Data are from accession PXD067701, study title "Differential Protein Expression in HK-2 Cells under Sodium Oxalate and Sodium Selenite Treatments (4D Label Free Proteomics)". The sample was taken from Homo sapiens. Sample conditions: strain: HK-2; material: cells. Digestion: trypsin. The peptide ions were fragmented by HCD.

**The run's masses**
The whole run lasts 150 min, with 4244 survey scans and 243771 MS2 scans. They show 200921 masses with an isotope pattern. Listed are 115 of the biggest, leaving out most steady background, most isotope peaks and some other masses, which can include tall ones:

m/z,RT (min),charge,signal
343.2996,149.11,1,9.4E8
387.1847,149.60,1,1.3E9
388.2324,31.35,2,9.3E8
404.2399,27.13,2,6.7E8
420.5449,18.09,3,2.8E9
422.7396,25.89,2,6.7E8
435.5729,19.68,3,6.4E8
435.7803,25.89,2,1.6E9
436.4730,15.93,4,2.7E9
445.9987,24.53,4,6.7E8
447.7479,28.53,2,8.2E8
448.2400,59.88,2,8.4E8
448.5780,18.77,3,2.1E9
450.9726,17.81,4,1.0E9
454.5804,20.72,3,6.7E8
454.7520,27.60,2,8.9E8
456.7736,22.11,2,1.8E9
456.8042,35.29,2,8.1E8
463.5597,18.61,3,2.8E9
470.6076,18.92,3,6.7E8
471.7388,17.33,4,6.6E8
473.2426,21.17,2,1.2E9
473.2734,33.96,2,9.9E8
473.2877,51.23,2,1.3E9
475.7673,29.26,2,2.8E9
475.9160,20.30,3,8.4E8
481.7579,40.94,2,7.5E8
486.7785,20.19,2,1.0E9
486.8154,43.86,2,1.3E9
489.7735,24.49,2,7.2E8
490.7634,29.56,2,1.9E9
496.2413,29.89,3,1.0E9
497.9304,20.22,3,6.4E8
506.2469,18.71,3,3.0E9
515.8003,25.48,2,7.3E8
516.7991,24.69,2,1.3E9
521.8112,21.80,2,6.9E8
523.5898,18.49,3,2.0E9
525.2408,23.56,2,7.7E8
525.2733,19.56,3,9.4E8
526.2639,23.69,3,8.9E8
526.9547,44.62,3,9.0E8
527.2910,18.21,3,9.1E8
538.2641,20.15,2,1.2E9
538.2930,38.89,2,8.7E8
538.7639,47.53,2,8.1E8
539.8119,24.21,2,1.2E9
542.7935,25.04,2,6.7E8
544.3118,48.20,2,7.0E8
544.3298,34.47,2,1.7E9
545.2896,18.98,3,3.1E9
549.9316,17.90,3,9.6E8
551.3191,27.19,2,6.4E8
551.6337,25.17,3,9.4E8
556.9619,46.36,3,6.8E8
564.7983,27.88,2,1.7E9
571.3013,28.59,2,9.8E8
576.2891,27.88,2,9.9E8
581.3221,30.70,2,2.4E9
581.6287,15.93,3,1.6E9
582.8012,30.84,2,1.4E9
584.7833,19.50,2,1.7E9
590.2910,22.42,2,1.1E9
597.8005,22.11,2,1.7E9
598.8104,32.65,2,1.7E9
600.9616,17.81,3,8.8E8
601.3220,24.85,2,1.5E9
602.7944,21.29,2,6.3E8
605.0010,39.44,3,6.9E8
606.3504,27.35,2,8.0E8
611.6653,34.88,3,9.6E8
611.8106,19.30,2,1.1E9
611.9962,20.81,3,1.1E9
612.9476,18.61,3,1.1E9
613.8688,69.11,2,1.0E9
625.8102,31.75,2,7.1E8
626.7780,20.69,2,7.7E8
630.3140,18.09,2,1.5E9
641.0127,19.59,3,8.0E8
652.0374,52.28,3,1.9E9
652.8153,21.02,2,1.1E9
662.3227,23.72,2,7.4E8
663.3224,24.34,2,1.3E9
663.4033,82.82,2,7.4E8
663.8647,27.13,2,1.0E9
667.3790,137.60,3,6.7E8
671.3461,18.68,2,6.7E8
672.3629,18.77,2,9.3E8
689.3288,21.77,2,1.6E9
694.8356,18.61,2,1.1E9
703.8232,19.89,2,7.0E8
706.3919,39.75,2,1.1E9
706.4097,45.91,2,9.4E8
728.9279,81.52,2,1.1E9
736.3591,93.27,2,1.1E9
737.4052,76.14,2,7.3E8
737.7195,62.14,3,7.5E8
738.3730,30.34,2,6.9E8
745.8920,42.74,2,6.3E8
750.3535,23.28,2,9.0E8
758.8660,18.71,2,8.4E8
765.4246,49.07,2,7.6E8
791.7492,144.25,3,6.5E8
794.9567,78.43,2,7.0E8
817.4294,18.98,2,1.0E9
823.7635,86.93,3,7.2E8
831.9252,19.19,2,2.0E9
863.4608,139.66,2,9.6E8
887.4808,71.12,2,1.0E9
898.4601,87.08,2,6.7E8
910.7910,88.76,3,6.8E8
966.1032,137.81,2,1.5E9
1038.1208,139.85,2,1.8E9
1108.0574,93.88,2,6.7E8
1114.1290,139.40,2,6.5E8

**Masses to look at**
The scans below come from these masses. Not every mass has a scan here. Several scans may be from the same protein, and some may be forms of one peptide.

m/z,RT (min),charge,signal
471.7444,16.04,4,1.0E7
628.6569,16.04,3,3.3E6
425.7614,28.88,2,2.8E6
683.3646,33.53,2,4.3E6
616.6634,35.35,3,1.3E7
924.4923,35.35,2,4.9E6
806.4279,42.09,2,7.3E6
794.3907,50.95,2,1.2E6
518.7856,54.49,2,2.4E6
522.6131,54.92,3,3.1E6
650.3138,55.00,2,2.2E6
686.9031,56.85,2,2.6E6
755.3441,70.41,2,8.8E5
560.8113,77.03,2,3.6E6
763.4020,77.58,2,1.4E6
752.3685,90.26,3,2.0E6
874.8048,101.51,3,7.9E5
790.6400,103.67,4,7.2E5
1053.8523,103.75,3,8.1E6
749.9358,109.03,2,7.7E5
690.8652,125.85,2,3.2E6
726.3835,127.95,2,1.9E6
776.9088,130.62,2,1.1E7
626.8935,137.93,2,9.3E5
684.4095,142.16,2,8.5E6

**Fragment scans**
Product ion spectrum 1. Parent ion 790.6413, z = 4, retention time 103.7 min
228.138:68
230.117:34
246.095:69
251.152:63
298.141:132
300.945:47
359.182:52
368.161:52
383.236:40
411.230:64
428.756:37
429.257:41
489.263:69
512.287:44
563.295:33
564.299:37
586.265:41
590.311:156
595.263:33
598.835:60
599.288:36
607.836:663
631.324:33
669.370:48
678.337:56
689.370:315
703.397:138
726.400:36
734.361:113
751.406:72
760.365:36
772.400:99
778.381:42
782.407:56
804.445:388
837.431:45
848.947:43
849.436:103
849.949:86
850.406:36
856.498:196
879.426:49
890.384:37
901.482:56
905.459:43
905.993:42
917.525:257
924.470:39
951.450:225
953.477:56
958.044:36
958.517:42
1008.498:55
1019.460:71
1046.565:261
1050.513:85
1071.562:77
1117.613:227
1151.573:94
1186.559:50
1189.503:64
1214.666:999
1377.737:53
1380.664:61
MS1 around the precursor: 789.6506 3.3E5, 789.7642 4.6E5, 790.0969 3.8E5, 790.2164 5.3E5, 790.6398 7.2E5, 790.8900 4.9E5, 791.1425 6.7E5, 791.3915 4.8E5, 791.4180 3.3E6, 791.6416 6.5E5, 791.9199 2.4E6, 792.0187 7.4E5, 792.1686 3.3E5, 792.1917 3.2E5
Interpretation: GQFHEYQESTIGAAFLTQTVC(cam)LDDTTVK
Confidence: 90%
Fragment assignments:
563.295,y5
678.337,y6
951.450,y8
1050.513,y9
1151.573,y10
1380.664,y12
890.384,b7
631.324,y11-H2O++
1189.503,b10-H2O
595.263,b10-H2O++

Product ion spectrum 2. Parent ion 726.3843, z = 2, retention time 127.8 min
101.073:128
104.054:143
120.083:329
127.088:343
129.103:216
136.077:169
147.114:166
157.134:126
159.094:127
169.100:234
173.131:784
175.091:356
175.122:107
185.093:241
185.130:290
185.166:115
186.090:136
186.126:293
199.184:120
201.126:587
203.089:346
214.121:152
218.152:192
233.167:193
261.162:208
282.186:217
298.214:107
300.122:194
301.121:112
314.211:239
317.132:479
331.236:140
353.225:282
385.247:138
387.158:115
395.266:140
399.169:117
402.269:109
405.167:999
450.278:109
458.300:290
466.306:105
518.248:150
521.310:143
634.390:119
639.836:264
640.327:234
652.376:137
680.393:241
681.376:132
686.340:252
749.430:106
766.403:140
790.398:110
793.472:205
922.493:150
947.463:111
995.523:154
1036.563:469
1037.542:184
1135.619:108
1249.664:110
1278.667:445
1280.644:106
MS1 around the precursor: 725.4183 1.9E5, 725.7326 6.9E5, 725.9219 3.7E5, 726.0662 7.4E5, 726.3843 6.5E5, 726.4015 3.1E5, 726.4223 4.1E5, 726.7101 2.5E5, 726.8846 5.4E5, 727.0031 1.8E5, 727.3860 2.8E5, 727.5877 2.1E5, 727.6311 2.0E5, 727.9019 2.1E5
Interpretation: AMNVNEIFMAIAK
Confidence: 99%
Fragment assignments:
147.114,y1
218.152,y2
331.236,y3
402.269,y4
680.393,y6
793.472,y7
922.493,y8
1036.563,y9
1135.619,y10
1249.664,y11
203.089,b2
317.132,b3
129.103,y1-H2O
201.126,y2-NH3
314.211,y3-NH3
385.247,y4-NH3
399.169,b4-NH3
175.091,a2
104.054,Imm-M
120.083,Imm-F

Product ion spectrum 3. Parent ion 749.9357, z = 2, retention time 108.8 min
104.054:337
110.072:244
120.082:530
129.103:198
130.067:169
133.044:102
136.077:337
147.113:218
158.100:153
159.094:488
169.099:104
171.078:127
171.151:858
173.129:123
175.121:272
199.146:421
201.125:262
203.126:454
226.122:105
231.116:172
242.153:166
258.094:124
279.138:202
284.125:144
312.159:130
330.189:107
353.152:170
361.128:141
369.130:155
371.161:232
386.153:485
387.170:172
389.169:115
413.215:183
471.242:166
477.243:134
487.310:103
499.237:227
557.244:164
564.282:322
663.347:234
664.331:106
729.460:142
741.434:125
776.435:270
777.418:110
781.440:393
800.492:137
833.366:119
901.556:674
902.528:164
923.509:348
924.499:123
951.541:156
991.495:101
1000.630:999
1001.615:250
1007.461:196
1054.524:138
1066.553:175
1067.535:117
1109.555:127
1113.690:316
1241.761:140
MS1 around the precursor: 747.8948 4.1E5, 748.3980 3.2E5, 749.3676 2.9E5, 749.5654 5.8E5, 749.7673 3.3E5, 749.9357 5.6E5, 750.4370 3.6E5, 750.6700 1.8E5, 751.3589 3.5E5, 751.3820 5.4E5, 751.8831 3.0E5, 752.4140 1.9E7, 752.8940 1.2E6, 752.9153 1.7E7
Interpretation: C(cam)PQIVTALTLLNR
Confidence: 99%
Fragment assignments:
175.121,y1
729.460,y6
800.492,y7
901.556,y8
1000.630,y9
1113.690,y10
1241.761,y11
258.094,b2
386.153,b3
499.237,b4
369.130,b3-NH3
133.044,a1
471.242,a4

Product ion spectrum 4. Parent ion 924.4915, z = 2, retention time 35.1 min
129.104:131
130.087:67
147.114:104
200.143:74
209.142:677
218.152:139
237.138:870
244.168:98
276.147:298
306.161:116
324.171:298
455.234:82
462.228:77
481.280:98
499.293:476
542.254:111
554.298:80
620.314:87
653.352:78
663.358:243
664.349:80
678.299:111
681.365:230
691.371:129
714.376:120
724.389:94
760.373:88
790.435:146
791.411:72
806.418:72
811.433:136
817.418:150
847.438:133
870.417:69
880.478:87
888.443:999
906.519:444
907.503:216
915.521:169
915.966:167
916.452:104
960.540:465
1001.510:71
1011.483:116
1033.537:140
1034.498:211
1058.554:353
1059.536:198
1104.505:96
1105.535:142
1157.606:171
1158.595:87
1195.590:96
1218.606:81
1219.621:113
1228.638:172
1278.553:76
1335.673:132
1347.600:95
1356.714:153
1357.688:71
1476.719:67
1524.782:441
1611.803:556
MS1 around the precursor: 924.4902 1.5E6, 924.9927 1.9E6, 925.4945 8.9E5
Interpretation: HVSPAGAAVGIPLSEDEAK
Confidence: 99%
Fragment assignments:
147.114,y1
218.152,y2
462.228,y4
678.299,y6
888.443,y8
1001.510,y9
1058.554,y10
1157.606,y11
1228.638,y12
1356.714,y14
714.376,y15++
1524.782,y16
1611.803,y17
806.418,y17++
237.138,b2
324.171,b3
620.314,b7
691.371,b8
790.435,b9
847.438,b10
960.540,b11
129.104,y1-H2O
130.087,y1-NH3
200.143,y2-H2O
870.417,y8-H2O
306.161,b3-H2O
209.142,a2
663.358,a8
915.966,precursor-NH3++
542.254,internal PLSED

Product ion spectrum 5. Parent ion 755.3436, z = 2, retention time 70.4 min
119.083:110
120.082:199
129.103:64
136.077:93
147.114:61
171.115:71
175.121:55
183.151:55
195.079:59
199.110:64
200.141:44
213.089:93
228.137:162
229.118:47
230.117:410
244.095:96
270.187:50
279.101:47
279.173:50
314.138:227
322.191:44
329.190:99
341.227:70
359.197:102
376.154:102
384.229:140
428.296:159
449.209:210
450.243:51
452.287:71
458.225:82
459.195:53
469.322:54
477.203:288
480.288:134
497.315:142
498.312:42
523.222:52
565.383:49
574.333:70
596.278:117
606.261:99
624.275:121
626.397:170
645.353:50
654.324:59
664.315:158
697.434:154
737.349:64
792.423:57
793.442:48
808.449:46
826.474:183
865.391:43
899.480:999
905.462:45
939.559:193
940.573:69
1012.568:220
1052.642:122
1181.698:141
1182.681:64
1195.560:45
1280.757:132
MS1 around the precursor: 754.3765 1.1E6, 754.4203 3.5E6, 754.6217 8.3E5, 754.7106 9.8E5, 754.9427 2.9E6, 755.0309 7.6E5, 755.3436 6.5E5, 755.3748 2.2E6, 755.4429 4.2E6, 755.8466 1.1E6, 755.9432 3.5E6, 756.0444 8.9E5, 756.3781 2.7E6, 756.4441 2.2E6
Interpretation: DQASEEIWNDFR
Confidence: 60%
Runners-up: something else (prob. 40%)
Fragment assignments:
175.121,y1
322.191,y2
737.349,y5
1195.560,y9
244.095,b2
120.082,Imm-F

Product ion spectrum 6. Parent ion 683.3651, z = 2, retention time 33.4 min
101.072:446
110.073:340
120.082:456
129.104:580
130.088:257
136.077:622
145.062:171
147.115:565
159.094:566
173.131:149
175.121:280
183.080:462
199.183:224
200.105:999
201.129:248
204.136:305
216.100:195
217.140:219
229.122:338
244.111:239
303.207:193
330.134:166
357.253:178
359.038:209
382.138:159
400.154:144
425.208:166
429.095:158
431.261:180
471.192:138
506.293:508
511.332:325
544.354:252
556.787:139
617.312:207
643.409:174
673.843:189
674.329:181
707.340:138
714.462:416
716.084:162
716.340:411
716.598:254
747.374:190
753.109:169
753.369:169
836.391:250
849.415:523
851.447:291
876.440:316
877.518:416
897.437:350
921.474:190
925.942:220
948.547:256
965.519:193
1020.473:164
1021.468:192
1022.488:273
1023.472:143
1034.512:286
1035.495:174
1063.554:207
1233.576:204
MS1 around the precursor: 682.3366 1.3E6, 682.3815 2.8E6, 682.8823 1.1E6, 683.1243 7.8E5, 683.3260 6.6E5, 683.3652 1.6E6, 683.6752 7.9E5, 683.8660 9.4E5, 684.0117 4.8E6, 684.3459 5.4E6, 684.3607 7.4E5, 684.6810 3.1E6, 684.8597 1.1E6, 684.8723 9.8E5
Interpretation: GGTSDAYAVIQVGK
Confidence: 99%
Fragment assignments:
147.115,y1
204.136,y2
303.207,y3
431.261,y4
544.354,y5
643.409,y6
714.462,y7
877.518,y8
948.547,y9
216.100,b3
129.104,y1-H2O
130.088,y1-NH3
400.154,b5-H2O
471.192,b6-H2O
101.072,Imm-Q
136.077,Imm-Y

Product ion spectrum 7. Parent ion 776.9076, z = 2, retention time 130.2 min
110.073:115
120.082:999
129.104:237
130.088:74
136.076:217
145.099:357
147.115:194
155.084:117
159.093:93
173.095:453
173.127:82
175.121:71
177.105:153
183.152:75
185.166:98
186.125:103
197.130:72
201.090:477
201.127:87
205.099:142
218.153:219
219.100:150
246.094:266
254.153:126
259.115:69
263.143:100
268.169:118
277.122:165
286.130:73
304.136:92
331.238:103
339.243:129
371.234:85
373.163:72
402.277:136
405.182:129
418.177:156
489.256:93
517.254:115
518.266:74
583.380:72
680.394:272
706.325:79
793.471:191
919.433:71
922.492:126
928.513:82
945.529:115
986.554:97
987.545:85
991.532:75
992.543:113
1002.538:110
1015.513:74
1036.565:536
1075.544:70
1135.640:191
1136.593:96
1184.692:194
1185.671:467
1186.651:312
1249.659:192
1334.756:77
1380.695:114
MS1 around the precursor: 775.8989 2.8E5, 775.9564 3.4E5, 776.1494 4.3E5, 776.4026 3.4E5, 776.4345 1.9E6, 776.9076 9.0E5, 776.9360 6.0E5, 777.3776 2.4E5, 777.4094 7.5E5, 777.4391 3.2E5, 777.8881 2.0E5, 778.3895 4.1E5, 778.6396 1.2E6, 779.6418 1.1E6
Compared with scan 2, the neutral mass is about 101.05 Da heavier. Recurring here: that scan's y2, y3, y4, y6, y7, y9, y10 and y11. Shifted by that mass: scan 2's b2 to 304.136 (b3 here), b3 to 418.177 (b4 here).
Interpretation: TAMNVNEIFMAIAK
Confidence: 99%
Fragment assignments:
147.115,y1
218.153,y2
331.238,y3
402.277,y4
680.394,y6
793.471,y7
1036.565,y9
1135.640,y10
1249.659,y11
1380.695,y12
173.095,b2
304.136,b3
418.177,b4
517.254,b5
129.104,y1-H2O
130.088,y1-NH3
201.127,y2-NH3
155.084,b2-H2O
286.130,b3-H2O
145.099,a2
489.256,a5
246.094,internal MN
120.082,Imm-F

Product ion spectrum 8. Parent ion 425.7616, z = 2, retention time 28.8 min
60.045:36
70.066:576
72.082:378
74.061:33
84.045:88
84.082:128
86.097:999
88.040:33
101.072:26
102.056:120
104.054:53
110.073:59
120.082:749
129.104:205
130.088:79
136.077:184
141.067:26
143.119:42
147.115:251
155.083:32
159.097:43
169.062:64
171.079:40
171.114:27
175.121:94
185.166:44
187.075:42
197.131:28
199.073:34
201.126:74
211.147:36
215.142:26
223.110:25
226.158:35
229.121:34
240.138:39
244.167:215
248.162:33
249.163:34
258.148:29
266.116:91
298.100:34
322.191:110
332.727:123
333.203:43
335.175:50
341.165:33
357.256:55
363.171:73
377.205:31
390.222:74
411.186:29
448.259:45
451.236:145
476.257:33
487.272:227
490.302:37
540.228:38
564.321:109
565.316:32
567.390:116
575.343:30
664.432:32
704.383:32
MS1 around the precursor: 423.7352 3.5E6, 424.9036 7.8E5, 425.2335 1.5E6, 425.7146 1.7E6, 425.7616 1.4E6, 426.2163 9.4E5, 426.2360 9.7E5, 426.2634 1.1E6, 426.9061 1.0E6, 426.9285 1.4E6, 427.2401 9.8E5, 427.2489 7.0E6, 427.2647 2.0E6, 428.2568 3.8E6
Interpretation: EGPPLLPK
Confidence: 98%
Fragment assignments:
147.115,y1
244.167,y2
357.256,y3
567.390,y5
664.432,y6
332.727,y6++
187.075,b2
129.104,y1-H2O
130.088,y1-NH3
226.158,y2-H2O
169.062,b2-H2O
266.116,b3-H2O
363.171,b4-H2O
476.257,b5-H2O
102.056,a1
155.083,internal GP
211.147,internal PL
70.066,Imm-P
84.045,Imm-E-H2O
84.082,Imm-K-NH3
86.097,Imm-L/I

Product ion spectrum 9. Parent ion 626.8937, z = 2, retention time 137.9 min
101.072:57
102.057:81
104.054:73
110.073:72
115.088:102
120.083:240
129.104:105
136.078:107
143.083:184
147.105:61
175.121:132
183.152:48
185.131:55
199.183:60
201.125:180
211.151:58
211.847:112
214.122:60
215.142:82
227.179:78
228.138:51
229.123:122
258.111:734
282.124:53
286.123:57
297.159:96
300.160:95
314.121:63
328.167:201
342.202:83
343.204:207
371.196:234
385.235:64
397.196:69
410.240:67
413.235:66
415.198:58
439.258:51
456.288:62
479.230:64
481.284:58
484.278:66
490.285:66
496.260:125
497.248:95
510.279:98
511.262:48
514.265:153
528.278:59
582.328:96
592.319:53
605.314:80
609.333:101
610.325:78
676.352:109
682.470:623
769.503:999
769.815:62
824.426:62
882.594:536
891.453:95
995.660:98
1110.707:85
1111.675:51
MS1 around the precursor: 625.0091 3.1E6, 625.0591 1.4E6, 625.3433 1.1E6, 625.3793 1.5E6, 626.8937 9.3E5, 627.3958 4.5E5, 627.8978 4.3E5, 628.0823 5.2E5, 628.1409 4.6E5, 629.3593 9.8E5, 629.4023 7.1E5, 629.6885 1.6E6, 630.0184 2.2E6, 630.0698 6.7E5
Interpretation: AADLLSPLALLR
Confidence: 99%
Fragment assignments:
175.121,y1
682.470,y6
769.503,y7
882.594,y8
995.660,y9
1110.707,y10
143.083,b2
258.111,b3
371.196,b4
484.278,b5
115.088,a2
343.204,a4
456.288,a5
185.131,internal LA
199.183,internal LL-CO
201.125,internal LS
227.179,internal LL
229.123,internal DL
300.160,internal ADL

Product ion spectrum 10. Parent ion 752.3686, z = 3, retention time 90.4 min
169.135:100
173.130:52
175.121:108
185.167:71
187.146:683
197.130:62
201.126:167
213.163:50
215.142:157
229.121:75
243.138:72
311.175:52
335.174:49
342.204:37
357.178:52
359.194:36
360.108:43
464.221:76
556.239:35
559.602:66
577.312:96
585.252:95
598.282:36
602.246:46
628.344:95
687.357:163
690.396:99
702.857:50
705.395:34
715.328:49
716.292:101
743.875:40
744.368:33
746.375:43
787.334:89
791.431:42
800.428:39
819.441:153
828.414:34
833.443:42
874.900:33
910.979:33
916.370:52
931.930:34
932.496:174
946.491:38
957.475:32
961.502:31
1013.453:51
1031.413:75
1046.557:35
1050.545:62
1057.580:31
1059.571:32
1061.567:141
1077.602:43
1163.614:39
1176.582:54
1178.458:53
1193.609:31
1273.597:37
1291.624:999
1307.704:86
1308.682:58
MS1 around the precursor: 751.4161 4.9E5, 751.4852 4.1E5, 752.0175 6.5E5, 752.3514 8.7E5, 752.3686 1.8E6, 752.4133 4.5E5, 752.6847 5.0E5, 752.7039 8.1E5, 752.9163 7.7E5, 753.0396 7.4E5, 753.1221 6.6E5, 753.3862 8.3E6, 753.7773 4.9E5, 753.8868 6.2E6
Interpretation: VLTAVHGIQSAFDEAMSYC(cam)R
Confidence: 90%
Fragment assignments:
175.121,y1
585.252,y4
716.292,y5
787.334,y6
916.370,y7
1031.413,y8
1178.458,y9
213.163,b2
1077.602,b11
1013.453,y18-NH3++
185.167,a2
746.375,precursor-H2O+++

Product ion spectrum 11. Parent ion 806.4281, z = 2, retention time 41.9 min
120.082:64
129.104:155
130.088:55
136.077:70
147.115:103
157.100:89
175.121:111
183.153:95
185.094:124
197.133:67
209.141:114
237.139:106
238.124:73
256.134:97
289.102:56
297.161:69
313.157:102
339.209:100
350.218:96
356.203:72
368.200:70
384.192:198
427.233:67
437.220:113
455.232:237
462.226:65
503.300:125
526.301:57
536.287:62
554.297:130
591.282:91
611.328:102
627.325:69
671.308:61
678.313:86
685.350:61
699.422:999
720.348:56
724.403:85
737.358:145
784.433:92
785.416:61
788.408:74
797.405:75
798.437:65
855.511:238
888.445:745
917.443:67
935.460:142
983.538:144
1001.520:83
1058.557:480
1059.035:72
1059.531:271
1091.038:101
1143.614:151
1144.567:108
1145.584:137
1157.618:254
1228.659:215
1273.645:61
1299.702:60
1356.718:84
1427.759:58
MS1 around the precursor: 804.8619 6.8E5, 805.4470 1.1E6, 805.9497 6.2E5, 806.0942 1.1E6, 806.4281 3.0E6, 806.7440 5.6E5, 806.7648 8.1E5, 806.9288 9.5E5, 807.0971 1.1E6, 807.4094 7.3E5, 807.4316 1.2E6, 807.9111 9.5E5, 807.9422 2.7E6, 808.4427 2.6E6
Relative to scan 4, the neutral mass is about 236.13 Da lighter. Shared peaks include scan 4's y4, y6, y8, y9, y10, y11, y12 and y14. Moved by the same mass: that scan's b7 to 384.192 (b5 here), b8 to 455.232 (b6 here), b9 to 554.297 (b7 here), b11 to 724.403 (b9 here).
Interpretation: SPAGAAVGIPLSEDEAK
Confidence: 99%
Fragment assignments:
147.115,y1
462.226,y4
678.313,y6
888.445,y8
1001.520,y9
1058.557,y10
1157.618,y11
1228.659,y12
1299.702,y13
1356.718,y14
1427.759,y15
185.094,b2
256.134,b3
313.157,b4
384.192,b5
455.232,b6
554.297,b7
611.328,b8
724.403,b9
129.104,y1-H2O
130.088,y1-NH3
238.124,b3-H2O
437.220,b6-H2O
536.287,b7-H2O
157.100,a2
427.233,a6
297.161,internal PAGA
368.200,internal PAGAA

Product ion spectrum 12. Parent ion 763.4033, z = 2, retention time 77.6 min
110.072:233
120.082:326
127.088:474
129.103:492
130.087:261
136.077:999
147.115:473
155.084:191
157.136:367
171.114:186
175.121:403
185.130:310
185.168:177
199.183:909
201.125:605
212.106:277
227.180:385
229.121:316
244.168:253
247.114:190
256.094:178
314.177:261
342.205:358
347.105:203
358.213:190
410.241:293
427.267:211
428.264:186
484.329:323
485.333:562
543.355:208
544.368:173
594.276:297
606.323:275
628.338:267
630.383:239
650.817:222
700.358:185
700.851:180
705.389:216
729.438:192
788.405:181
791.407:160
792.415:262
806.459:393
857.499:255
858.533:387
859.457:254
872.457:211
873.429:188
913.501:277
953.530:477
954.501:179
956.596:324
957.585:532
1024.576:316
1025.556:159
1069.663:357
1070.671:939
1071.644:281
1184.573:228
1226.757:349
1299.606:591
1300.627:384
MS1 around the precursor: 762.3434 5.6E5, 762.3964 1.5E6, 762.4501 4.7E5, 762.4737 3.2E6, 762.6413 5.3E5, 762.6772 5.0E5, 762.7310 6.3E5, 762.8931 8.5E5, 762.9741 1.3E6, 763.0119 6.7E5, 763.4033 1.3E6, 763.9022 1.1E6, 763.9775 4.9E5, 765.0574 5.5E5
Interpretation: IIDC(cam)AFTVTFNPK
Confidence: 99%
Fragment assignments:
147.115,y1
244.168,y2
358.213,y3
606.323,y5
705.389,y6
1184.573,y10
1299.606,y11
342.205,b3
129.103,y1-H2O
130.087,y1-NH3
199.183,a2
120.082,Imm-F

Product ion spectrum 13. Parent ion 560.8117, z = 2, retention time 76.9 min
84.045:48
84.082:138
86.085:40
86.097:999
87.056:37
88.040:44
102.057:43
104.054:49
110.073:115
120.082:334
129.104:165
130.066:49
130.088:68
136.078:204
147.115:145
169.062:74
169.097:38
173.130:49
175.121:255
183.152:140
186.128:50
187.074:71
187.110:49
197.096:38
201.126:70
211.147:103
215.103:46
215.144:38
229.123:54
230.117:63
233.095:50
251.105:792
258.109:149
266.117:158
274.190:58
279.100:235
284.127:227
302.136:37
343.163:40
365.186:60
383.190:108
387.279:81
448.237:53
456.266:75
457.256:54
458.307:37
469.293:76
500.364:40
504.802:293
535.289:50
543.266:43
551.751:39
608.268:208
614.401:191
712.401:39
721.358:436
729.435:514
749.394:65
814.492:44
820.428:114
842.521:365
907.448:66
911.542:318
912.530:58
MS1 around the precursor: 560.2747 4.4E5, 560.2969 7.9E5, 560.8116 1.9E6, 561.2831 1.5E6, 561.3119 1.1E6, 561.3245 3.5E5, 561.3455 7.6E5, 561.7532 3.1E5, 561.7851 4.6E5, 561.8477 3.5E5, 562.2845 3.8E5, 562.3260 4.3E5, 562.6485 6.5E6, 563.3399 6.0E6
Interpretation: DYIDNLLVR
Confidence: 99%
Fragment assignments:
175.121,y1
274.190,y2
387.279,y3
500.364,y4
614.401,y5
729.435,y6
842.521,y7
279.100,b2
712.401,y6-NH3
88.040,a1
251.105,a2
201.126,internal ID-CO
229.123,internal ID
343.163,internal IDN
86.097,Imm-L/I
87.056,Imm-N
136.078,Imm-Y

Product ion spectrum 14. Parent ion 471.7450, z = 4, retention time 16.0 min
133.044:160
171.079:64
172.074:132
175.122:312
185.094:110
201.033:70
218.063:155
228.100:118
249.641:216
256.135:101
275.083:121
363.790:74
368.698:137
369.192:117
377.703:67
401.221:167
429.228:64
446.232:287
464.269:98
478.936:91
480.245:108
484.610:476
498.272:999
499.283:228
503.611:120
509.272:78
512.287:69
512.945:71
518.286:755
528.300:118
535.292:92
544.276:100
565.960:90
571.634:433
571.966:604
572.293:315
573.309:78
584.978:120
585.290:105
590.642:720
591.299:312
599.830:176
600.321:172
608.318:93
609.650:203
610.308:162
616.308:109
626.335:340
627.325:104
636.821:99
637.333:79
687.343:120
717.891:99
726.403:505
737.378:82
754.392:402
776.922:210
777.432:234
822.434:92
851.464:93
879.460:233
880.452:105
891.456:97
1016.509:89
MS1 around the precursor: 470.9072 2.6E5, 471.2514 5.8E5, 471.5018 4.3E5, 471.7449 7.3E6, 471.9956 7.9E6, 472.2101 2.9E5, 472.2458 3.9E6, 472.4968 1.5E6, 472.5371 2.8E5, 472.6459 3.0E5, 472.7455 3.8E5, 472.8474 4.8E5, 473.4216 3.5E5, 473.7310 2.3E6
Interpretation: GGGC(cam)TPRPPIHQQPPER
Confidence: 99%
Fragment assignments:
175.122,y1
401.221,y3
498.272,y4
249.641,y4++
626.335,y5
754.392,y6
377.703,y6++
891.456,y7
446.232,y7++
599.830,y10++
726.403,y12++
484.610,y12+++
518.286,y13+++
571.634,y14+++
590.642,y15+++
609.650,y16+++
172.074,b3
368.698,y6-H2O++
369.192,y6-NH3++
717.891,y12-NH3++
218.063,internal GC(cam)
275.083,internal GGC(cam)
133.044,Imm-C(cam)
571.966,y14+++ M+1

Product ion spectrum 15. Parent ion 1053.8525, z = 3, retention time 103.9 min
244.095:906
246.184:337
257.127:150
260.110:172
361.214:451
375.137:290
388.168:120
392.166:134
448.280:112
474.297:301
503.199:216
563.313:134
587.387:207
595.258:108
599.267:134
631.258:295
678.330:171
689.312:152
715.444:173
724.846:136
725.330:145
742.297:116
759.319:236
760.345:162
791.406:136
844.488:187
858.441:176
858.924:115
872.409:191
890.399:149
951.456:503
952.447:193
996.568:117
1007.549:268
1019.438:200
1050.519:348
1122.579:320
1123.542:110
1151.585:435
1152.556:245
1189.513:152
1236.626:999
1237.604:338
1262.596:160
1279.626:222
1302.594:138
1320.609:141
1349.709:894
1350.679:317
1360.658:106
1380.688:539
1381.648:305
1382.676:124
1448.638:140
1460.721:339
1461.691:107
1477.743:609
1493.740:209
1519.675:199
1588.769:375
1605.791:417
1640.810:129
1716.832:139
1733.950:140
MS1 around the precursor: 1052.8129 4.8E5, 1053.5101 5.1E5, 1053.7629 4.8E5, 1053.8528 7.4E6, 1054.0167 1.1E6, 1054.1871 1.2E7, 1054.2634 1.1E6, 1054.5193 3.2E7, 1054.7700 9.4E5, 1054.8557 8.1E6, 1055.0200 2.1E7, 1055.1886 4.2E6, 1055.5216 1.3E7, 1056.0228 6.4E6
Same neutral mass as scan 1, in a different charge state and at about the same time. The peaks in common include scan 1's b7, y6, y8, y9, y10 and y12.
Interpretation: GQFHEYQESTIGAAFLTQTVC(cam)LDDTTVK
Confidence: 99%
Fragment assignments:
246.184,y2
448.280,y4
563.313,y5
678.330,y6
791.406,y7
951.456,y8
1050.519,y9
1151.585,y10
1279.626,y11
1380.688,y12
1493.740,y13
1640.810,y14
599.267,b5
890.399,b7
1019.438,b8
1320.609,b11
689.312,b12++
1448.638,b13
1519.675,b14
760.345,b14++
1262.596,y11-NH3
1189.513,b10-H2O
595.258,b10-H2O++
1302.594,b11-H2O
Probable co-eluting peptide: DQMQQQLNDYEQLLDVK (2+), giving b2 244.095, b3 375.137, y4 474.297, b5 631.258, y6 715.444, y7 844.488, y8 1007.549, y9 1122.579, y10 1236.626, y11 1349.709

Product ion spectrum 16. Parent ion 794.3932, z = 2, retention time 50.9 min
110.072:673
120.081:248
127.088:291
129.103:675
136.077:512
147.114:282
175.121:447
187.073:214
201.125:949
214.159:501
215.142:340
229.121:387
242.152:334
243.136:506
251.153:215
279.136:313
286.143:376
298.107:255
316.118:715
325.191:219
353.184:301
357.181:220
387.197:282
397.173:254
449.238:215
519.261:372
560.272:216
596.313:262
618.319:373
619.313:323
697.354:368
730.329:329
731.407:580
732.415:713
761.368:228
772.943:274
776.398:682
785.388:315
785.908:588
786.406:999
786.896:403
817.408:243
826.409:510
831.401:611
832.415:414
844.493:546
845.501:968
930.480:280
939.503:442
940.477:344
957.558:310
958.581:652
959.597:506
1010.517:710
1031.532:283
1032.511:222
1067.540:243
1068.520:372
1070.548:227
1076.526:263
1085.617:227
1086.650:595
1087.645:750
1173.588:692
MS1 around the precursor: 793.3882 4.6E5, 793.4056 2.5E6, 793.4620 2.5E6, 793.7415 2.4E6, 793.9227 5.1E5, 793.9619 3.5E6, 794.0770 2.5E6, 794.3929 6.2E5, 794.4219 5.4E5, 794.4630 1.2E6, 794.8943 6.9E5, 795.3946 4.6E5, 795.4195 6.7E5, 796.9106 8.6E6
Interpretation: EGEVYAIETFGSTGK
Confidence: 99%
Fragment assignments:
147.114,y1
449.238,y5
596.313,y6
697.354,y7
826.409,y8
939.503,y9
1010.517,y10
1173.588,y11
187.073,b2
316.118,b3
129.103,y1-H2O
298.107,b3-H2O
397.173,b4-H2O
785.388,precursor-H2O++
286.143,internal GEV
120.081,Imm-F
136.077,Imm-Y

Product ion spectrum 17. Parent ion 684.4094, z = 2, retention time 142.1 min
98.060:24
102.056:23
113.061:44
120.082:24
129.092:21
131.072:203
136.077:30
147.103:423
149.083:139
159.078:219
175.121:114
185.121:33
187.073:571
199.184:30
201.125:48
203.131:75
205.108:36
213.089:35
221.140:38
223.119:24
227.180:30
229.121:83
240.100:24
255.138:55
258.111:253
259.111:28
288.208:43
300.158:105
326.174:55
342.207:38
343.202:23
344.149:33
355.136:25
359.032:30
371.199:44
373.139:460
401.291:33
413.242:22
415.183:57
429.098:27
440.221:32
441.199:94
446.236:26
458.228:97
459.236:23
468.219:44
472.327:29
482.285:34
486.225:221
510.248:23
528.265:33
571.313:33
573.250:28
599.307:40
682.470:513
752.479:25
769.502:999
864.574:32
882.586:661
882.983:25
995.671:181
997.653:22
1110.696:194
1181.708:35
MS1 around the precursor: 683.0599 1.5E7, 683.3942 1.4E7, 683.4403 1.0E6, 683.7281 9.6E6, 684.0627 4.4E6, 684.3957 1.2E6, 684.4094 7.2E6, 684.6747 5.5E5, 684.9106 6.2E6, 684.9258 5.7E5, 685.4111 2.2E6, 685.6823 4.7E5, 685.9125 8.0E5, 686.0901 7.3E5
Relative to scan 9, this peptide measures about 115.03 Da heavier. Recurring here: scan 9's y1, y6, y7, y8, y9 and y10. Moved by the same mass: scan 9's b2 to 258.111 (b3 here), b3 to 373.139 (b4 here), b4 to 486.225 (b5 here), b5 to 599.307 (b6 here).
Interpretation: DAADLLSPLALLR
Confidence: 99%
Fragment assignments:
175.121,y1
288.208,y2
401.291,y3
472.327,y4
682.470,y6
769.502,y7
882.586,y8
995.671,y9
1110.696,y10
187.073,b2
258.111,b3
373.139,b4
486.225,b5
599.307,b6
752.479,y7-NH3
864.574,y8-H2O
240.100,b3-H2O
468.219,b5-H2O
159.078,a2
458.228,a5
571.313,a6
201.125,internal LS
229.121,internal DL
300.158,internal ADL
342.207,internal DLL
371.199,internal AADL
413.242,internal ADLL

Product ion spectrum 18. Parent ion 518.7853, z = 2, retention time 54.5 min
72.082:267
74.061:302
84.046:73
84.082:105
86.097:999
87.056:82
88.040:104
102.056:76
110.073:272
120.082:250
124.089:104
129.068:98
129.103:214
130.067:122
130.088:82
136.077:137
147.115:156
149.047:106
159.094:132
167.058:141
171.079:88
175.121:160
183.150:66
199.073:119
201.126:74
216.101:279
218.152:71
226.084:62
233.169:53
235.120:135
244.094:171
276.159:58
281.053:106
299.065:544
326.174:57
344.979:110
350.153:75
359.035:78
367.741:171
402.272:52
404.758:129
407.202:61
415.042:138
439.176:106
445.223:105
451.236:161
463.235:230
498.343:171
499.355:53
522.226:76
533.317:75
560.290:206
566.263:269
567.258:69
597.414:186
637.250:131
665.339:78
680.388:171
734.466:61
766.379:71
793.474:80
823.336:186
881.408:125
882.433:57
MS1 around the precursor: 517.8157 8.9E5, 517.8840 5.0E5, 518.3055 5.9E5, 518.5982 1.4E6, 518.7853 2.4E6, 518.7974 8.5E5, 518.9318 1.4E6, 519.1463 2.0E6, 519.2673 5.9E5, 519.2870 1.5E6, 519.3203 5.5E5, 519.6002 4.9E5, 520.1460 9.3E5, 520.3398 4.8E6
Compared with scan 2, this peptide measures about 415.20 Da lighter. Recurring here: scan 2's y1, y2, y4, y6 and y7.
Interpretation: NEIFMAIAK
Confidence: 95%
Fragment assignments:
147.115,y1
218.152,y2
402.272,y4
533.317,y5
680.388,y6
793.474,y7
244.094,b2
129.103,y1-H2O
130.088,y1-NH3
201.126,y2-NH3
226.084,b2-H2O
87.056,a1
216.101,a2
84.046,Imm-E-H2O
84.082,Imm-K-NH3
86.097,Imm-L/I
102.056,Imm-E
120.082,Imm-F

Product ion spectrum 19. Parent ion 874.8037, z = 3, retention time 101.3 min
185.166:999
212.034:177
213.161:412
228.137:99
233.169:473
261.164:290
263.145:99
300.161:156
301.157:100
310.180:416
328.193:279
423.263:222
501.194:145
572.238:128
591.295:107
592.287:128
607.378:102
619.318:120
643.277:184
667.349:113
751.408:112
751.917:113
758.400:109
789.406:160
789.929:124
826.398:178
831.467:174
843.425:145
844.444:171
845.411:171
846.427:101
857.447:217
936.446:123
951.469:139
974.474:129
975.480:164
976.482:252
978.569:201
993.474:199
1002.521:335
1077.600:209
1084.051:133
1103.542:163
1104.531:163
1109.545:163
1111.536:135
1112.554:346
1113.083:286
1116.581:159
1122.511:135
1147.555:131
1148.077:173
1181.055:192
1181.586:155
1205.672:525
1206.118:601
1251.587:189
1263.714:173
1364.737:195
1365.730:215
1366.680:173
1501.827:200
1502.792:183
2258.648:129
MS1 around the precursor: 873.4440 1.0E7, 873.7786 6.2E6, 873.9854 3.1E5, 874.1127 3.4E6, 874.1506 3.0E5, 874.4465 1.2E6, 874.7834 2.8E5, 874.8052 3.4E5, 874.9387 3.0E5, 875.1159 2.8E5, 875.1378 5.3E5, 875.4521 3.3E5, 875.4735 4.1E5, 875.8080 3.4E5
Interpretation: LVDAGYC(cam)AASLHTSVVANSVALLYK
Confidence: 90%
Fragment assignments:
310.180,y2
423.263,y3
607.378,y5
978.569,y9
1263.714,y12
1501.827,y14
751.408,y14++
1002.521,y19++
1084.051,y20++
1112.554,y21++
1148.077,y22++
213.161,b2
328.193,b3
619.318,b6
1103.542,y21-H2O++
185.166,a2
751.917,y14++ M+1

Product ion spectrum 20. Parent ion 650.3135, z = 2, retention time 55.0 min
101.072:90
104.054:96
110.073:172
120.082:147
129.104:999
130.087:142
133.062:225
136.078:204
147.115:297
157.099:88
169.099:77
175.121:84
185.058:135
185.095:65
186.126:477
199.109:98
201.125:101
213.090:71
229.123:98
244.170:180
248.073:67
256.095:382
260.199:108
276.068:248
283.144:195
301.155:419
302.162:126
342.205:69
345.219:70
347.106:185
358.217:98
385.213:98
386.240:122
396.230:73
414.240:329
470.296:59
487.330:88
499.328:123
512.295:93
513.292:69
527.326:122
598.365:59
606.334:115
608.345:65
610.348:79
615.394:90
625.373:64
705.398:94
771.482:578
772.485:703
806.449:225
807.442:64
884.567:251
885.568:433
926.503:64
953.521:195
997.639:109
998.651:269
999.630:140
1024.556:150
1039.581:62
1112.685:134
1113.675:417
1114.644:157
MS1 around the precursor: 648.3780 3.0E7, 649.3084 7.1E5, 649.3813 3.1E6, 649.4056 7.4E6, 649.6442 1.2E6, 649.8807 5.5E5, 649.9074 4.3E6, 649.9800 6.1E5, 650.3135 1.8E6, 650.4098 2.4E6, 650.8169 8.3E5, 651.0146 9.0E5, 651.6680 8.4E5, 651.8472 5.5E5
Compared with scan 12, the neutral mass is about 226.18 Da lighter. Recurring here: that scan's y1, y2, y3, y5 and y6.
Interpretation: DC(cam)AFTVTFNPK
Confidence: 99%
Fragment assignments:
147.115,y1
244.170,y2
358.217,y3
606.334,y5
705.398,y6
806.449,y7
953.521,y8
1024.556,y9
276.068,b2
347.106,b3
129.104,y1-H2O
130.087,y1-NH3
248.073,a2
120.082,Imm-F

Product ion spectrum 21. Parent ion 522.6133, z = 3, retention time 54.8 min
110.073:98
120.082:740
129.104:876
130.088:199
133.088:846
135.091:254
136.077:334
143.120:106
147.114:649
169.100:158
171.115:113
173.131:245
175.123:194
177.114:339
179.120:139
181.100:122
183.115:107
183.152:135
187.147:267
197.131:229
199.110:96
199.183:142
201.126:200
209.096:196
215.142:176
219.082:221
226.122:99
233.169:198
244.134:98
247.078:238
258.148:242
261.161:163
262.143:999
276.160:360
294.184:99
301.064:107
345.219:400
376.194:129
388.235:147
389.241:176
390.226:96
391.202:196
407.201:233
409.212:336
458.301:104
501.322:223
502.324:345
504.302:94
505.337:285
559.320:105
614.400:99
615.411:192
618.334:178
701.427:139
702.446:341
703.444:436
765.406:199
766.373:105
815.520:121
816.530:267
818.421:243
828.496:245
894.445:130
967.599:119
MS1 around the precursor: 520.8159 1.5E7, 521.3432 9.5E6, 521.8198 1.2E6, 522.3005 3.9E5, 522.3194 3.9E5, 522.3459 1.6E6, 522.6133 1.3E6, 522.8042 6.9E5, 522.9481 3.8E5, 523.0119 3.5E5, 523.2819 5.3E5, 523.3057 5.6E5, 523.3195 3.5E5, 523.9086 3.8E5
Interpretation: VKPAFEEFC(cam)LPTK
Confidence: 99%
Fragment assignments:
147.114,y1
345.219,y3
458.301,y4
618.334,y5
765.406,y6
894.445,y7
129.104,y1-H2O
130.088,y1-NH3
120.082,Imm-F

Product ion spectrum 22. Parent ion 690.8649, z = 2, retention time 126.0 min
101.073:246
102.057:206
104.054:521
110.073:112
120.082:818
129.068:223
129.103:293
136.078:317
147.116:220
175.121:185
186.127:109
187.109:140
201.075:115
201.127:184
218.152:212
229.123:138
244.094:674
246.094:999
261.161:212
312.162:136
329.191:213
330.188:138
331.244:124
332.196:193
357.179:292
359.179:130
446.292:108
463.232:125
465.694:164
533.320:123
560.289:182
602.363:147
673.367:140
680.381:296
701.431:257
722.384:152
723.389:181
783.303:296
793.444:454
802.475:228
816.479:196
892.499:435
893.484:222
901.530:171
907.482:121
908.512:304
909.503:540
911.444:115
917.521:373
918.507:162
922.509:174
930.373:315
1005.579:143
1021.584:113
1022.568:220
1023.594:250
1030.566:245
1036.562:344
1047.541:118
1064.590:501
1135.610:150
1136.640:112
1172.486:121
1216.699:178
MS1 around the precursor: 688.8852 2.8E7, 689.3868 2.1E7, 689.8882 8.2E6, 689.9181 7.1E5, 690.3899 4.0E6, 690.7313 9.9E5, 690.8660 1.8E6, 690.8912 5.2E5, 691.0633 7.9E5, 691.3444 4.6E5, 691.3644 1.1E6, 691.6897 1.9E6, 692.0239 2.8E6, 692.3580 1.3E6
Compared with scan 2, the neutral mass is about 71.04 Da lighter. Recurring here: scan 2's y1, y2, y6, y8, y9 and y10. Moved by the same mass: scan 2's b3 to 246.094 (b2 here).
Interpretation: MNVNEIFMAIAK
Confidence: 99%
Fragment assignments:
147.116,y1
218.152,y2
533.320,y5
680.381,y6
922.509,y8
1036.562,y9
1135.610,y10
246.094,b2
129.103,y1-H2O
201.127,y2-NH3
357.179,internal NEI
102.057,Imm-E
104.054,Imm-M
120.082,Imm-F

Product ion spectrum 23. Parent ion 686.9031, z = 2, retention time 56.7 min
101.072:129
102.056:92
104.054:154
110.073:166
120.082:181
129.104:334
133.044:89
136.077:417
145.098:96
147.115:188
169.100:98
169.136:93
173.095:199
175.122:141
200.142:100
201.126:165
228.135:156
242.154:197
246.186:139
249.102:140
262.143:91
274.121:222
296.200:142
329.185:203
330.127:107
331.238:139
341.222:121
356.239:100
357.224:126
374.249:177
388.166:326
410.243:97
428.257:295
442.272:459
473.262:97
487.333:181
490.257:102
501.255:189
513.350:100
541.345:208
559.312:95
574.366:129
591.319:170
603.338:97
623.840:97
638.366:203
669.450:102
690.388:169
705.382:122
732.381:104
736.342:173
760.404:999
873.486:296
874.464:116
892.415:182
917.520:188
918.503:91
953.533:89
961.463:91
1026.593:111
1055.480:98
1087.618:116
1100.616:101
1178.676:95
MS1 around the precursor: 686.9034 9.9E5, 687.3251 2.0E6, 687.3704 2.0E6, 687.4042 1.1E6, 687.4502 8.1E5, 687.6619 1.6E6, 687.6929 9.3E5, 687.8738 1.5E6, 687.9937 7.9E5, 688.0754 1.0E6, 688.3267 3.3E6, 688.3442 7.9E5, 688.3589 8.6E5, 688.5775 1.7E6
Interpretation: TALGLNLVASGGTAK
Confidence: 90%
Fragment assignments:
147.115,y1
591.319,y7
690.388,y8
917.520,y10
1087.618,y12
173.095,b2
129.104,y1-H2O
200.142,y2-H2O
201.126,y2-NH3
145.098,a2

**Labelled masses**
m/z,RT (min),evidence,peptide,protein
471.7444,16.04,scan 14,GGGC(cam)TPRPPIHQQPPER,MFSD10
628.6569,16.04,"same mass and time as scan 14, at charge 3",GGGC(cam)TPRPPIHQQPPER,MFSD10
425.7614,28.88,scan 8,EGPPLLPK,RAB11FIP1
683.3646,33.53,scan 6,GGTSDAYAVIQVGK,RAB11FIP1
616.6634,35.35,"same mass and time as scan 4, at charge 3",HVSPAGAAVGIPLSEDEAK,ATIC
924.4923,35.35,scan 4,HVSPAGAAVGIPLSEDEAK,ATIC
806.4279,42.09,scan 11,SPAGAAVGIPLSEDEAK,ATIC
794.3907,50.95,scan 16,EGEVYAIETFGSTGK,METAP2
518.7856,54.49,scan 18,NEIFMAIAK,RAB5C (or a close relative)
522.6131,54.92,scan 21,VKPAFEEFC(cam)LPTK,UCK2 (or a close relative)
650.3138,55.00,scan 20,DC(cam)AFTVTFNPK,METAP2
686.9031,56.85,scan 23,TALGLNLVASGGTAK,ATIC
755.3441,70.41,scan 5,DQASEEIWNDFR (uncertain),"METAP2, if the peptide is right"
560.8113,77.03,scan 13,DYIDNLLVR,RAB11FIP1 (or a close relative)
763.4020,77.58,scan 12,IIDC(cam)AFTVTFNPK,METAP2
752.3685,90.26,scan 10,VLTAVHGIQSAFDEAMSYC(cam)R,MED6
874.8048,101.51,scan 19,LVDAGYC(cam)AASLHTSVVANSVALLYK,URB2
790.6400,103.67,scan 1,GQFHEYQESTIGAAFLTQTVC(cam)LDDTTVK,RAB5C
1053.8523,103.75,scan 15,GQFHEYQESTIGAAFLTQTVC(cam)LDDTTVK,RAB5C
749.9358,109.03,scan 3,C(cam)PQIVTALTLLNR,URB2
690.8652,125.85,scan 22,MNVNEIFMAIAK,RAB5C (or a close relative)
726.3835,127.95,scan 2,AMNVNEIFMAIAK,RAB5C
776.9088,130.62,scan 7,TAMNVNEIFMAIAK,RAB5C
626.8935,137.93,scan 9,AADLLSPLALLR,MFSD10
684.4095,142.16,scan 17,DAADLLSPLALLR,MFSD10

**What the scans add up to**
- Scans 1, 2, 7, 15, 18 and 22: 5 peptides of Ras-related protein Rab-5C (RAB5C, P51148). These scans cover residues 44-71 and 167-180 of its 216 residues. 2 of the peptides could also come from a close relative.
- Scans 3 and 19: 2 peptides of Unhealthy ribosome biogenesis protein 2 homolog (URB2, Q14146). These scans cover residues 285-309 and 1294-1306 of its 1524 residues.
- Scans 4, 11 and 23: 3 peptides of Bifunctional purine biosynthesis protein ATIC (ATIC, P31939). These scans cover residues 25-39 and 267-285 of its 592 residues.
- Scans 6, 8 and 13: 3 peptides of Rab11 family-interacting protein 1 (RAB11FIP1, Q6WKZ4). These scans cover residues 36-49, 626-633 and 1253-1261 of its 1283 residues. 1 of the peptides could also come from a close relative.
- Scans 9, 14 and 17: 3 peptides of Major facilitator superfamily domain-containing protein 10 (MFSD10, Q14728). These scans cover residues 6-22 and 241-253 of its 455 residues.
- Scans 12, 16 and 20: 3 peptides of Methionine aminopeptidase 2 (METAP2, P50579). These scans cover residues 260-272 and 357-371 of its 478 residues. Scan 5 may belong here too.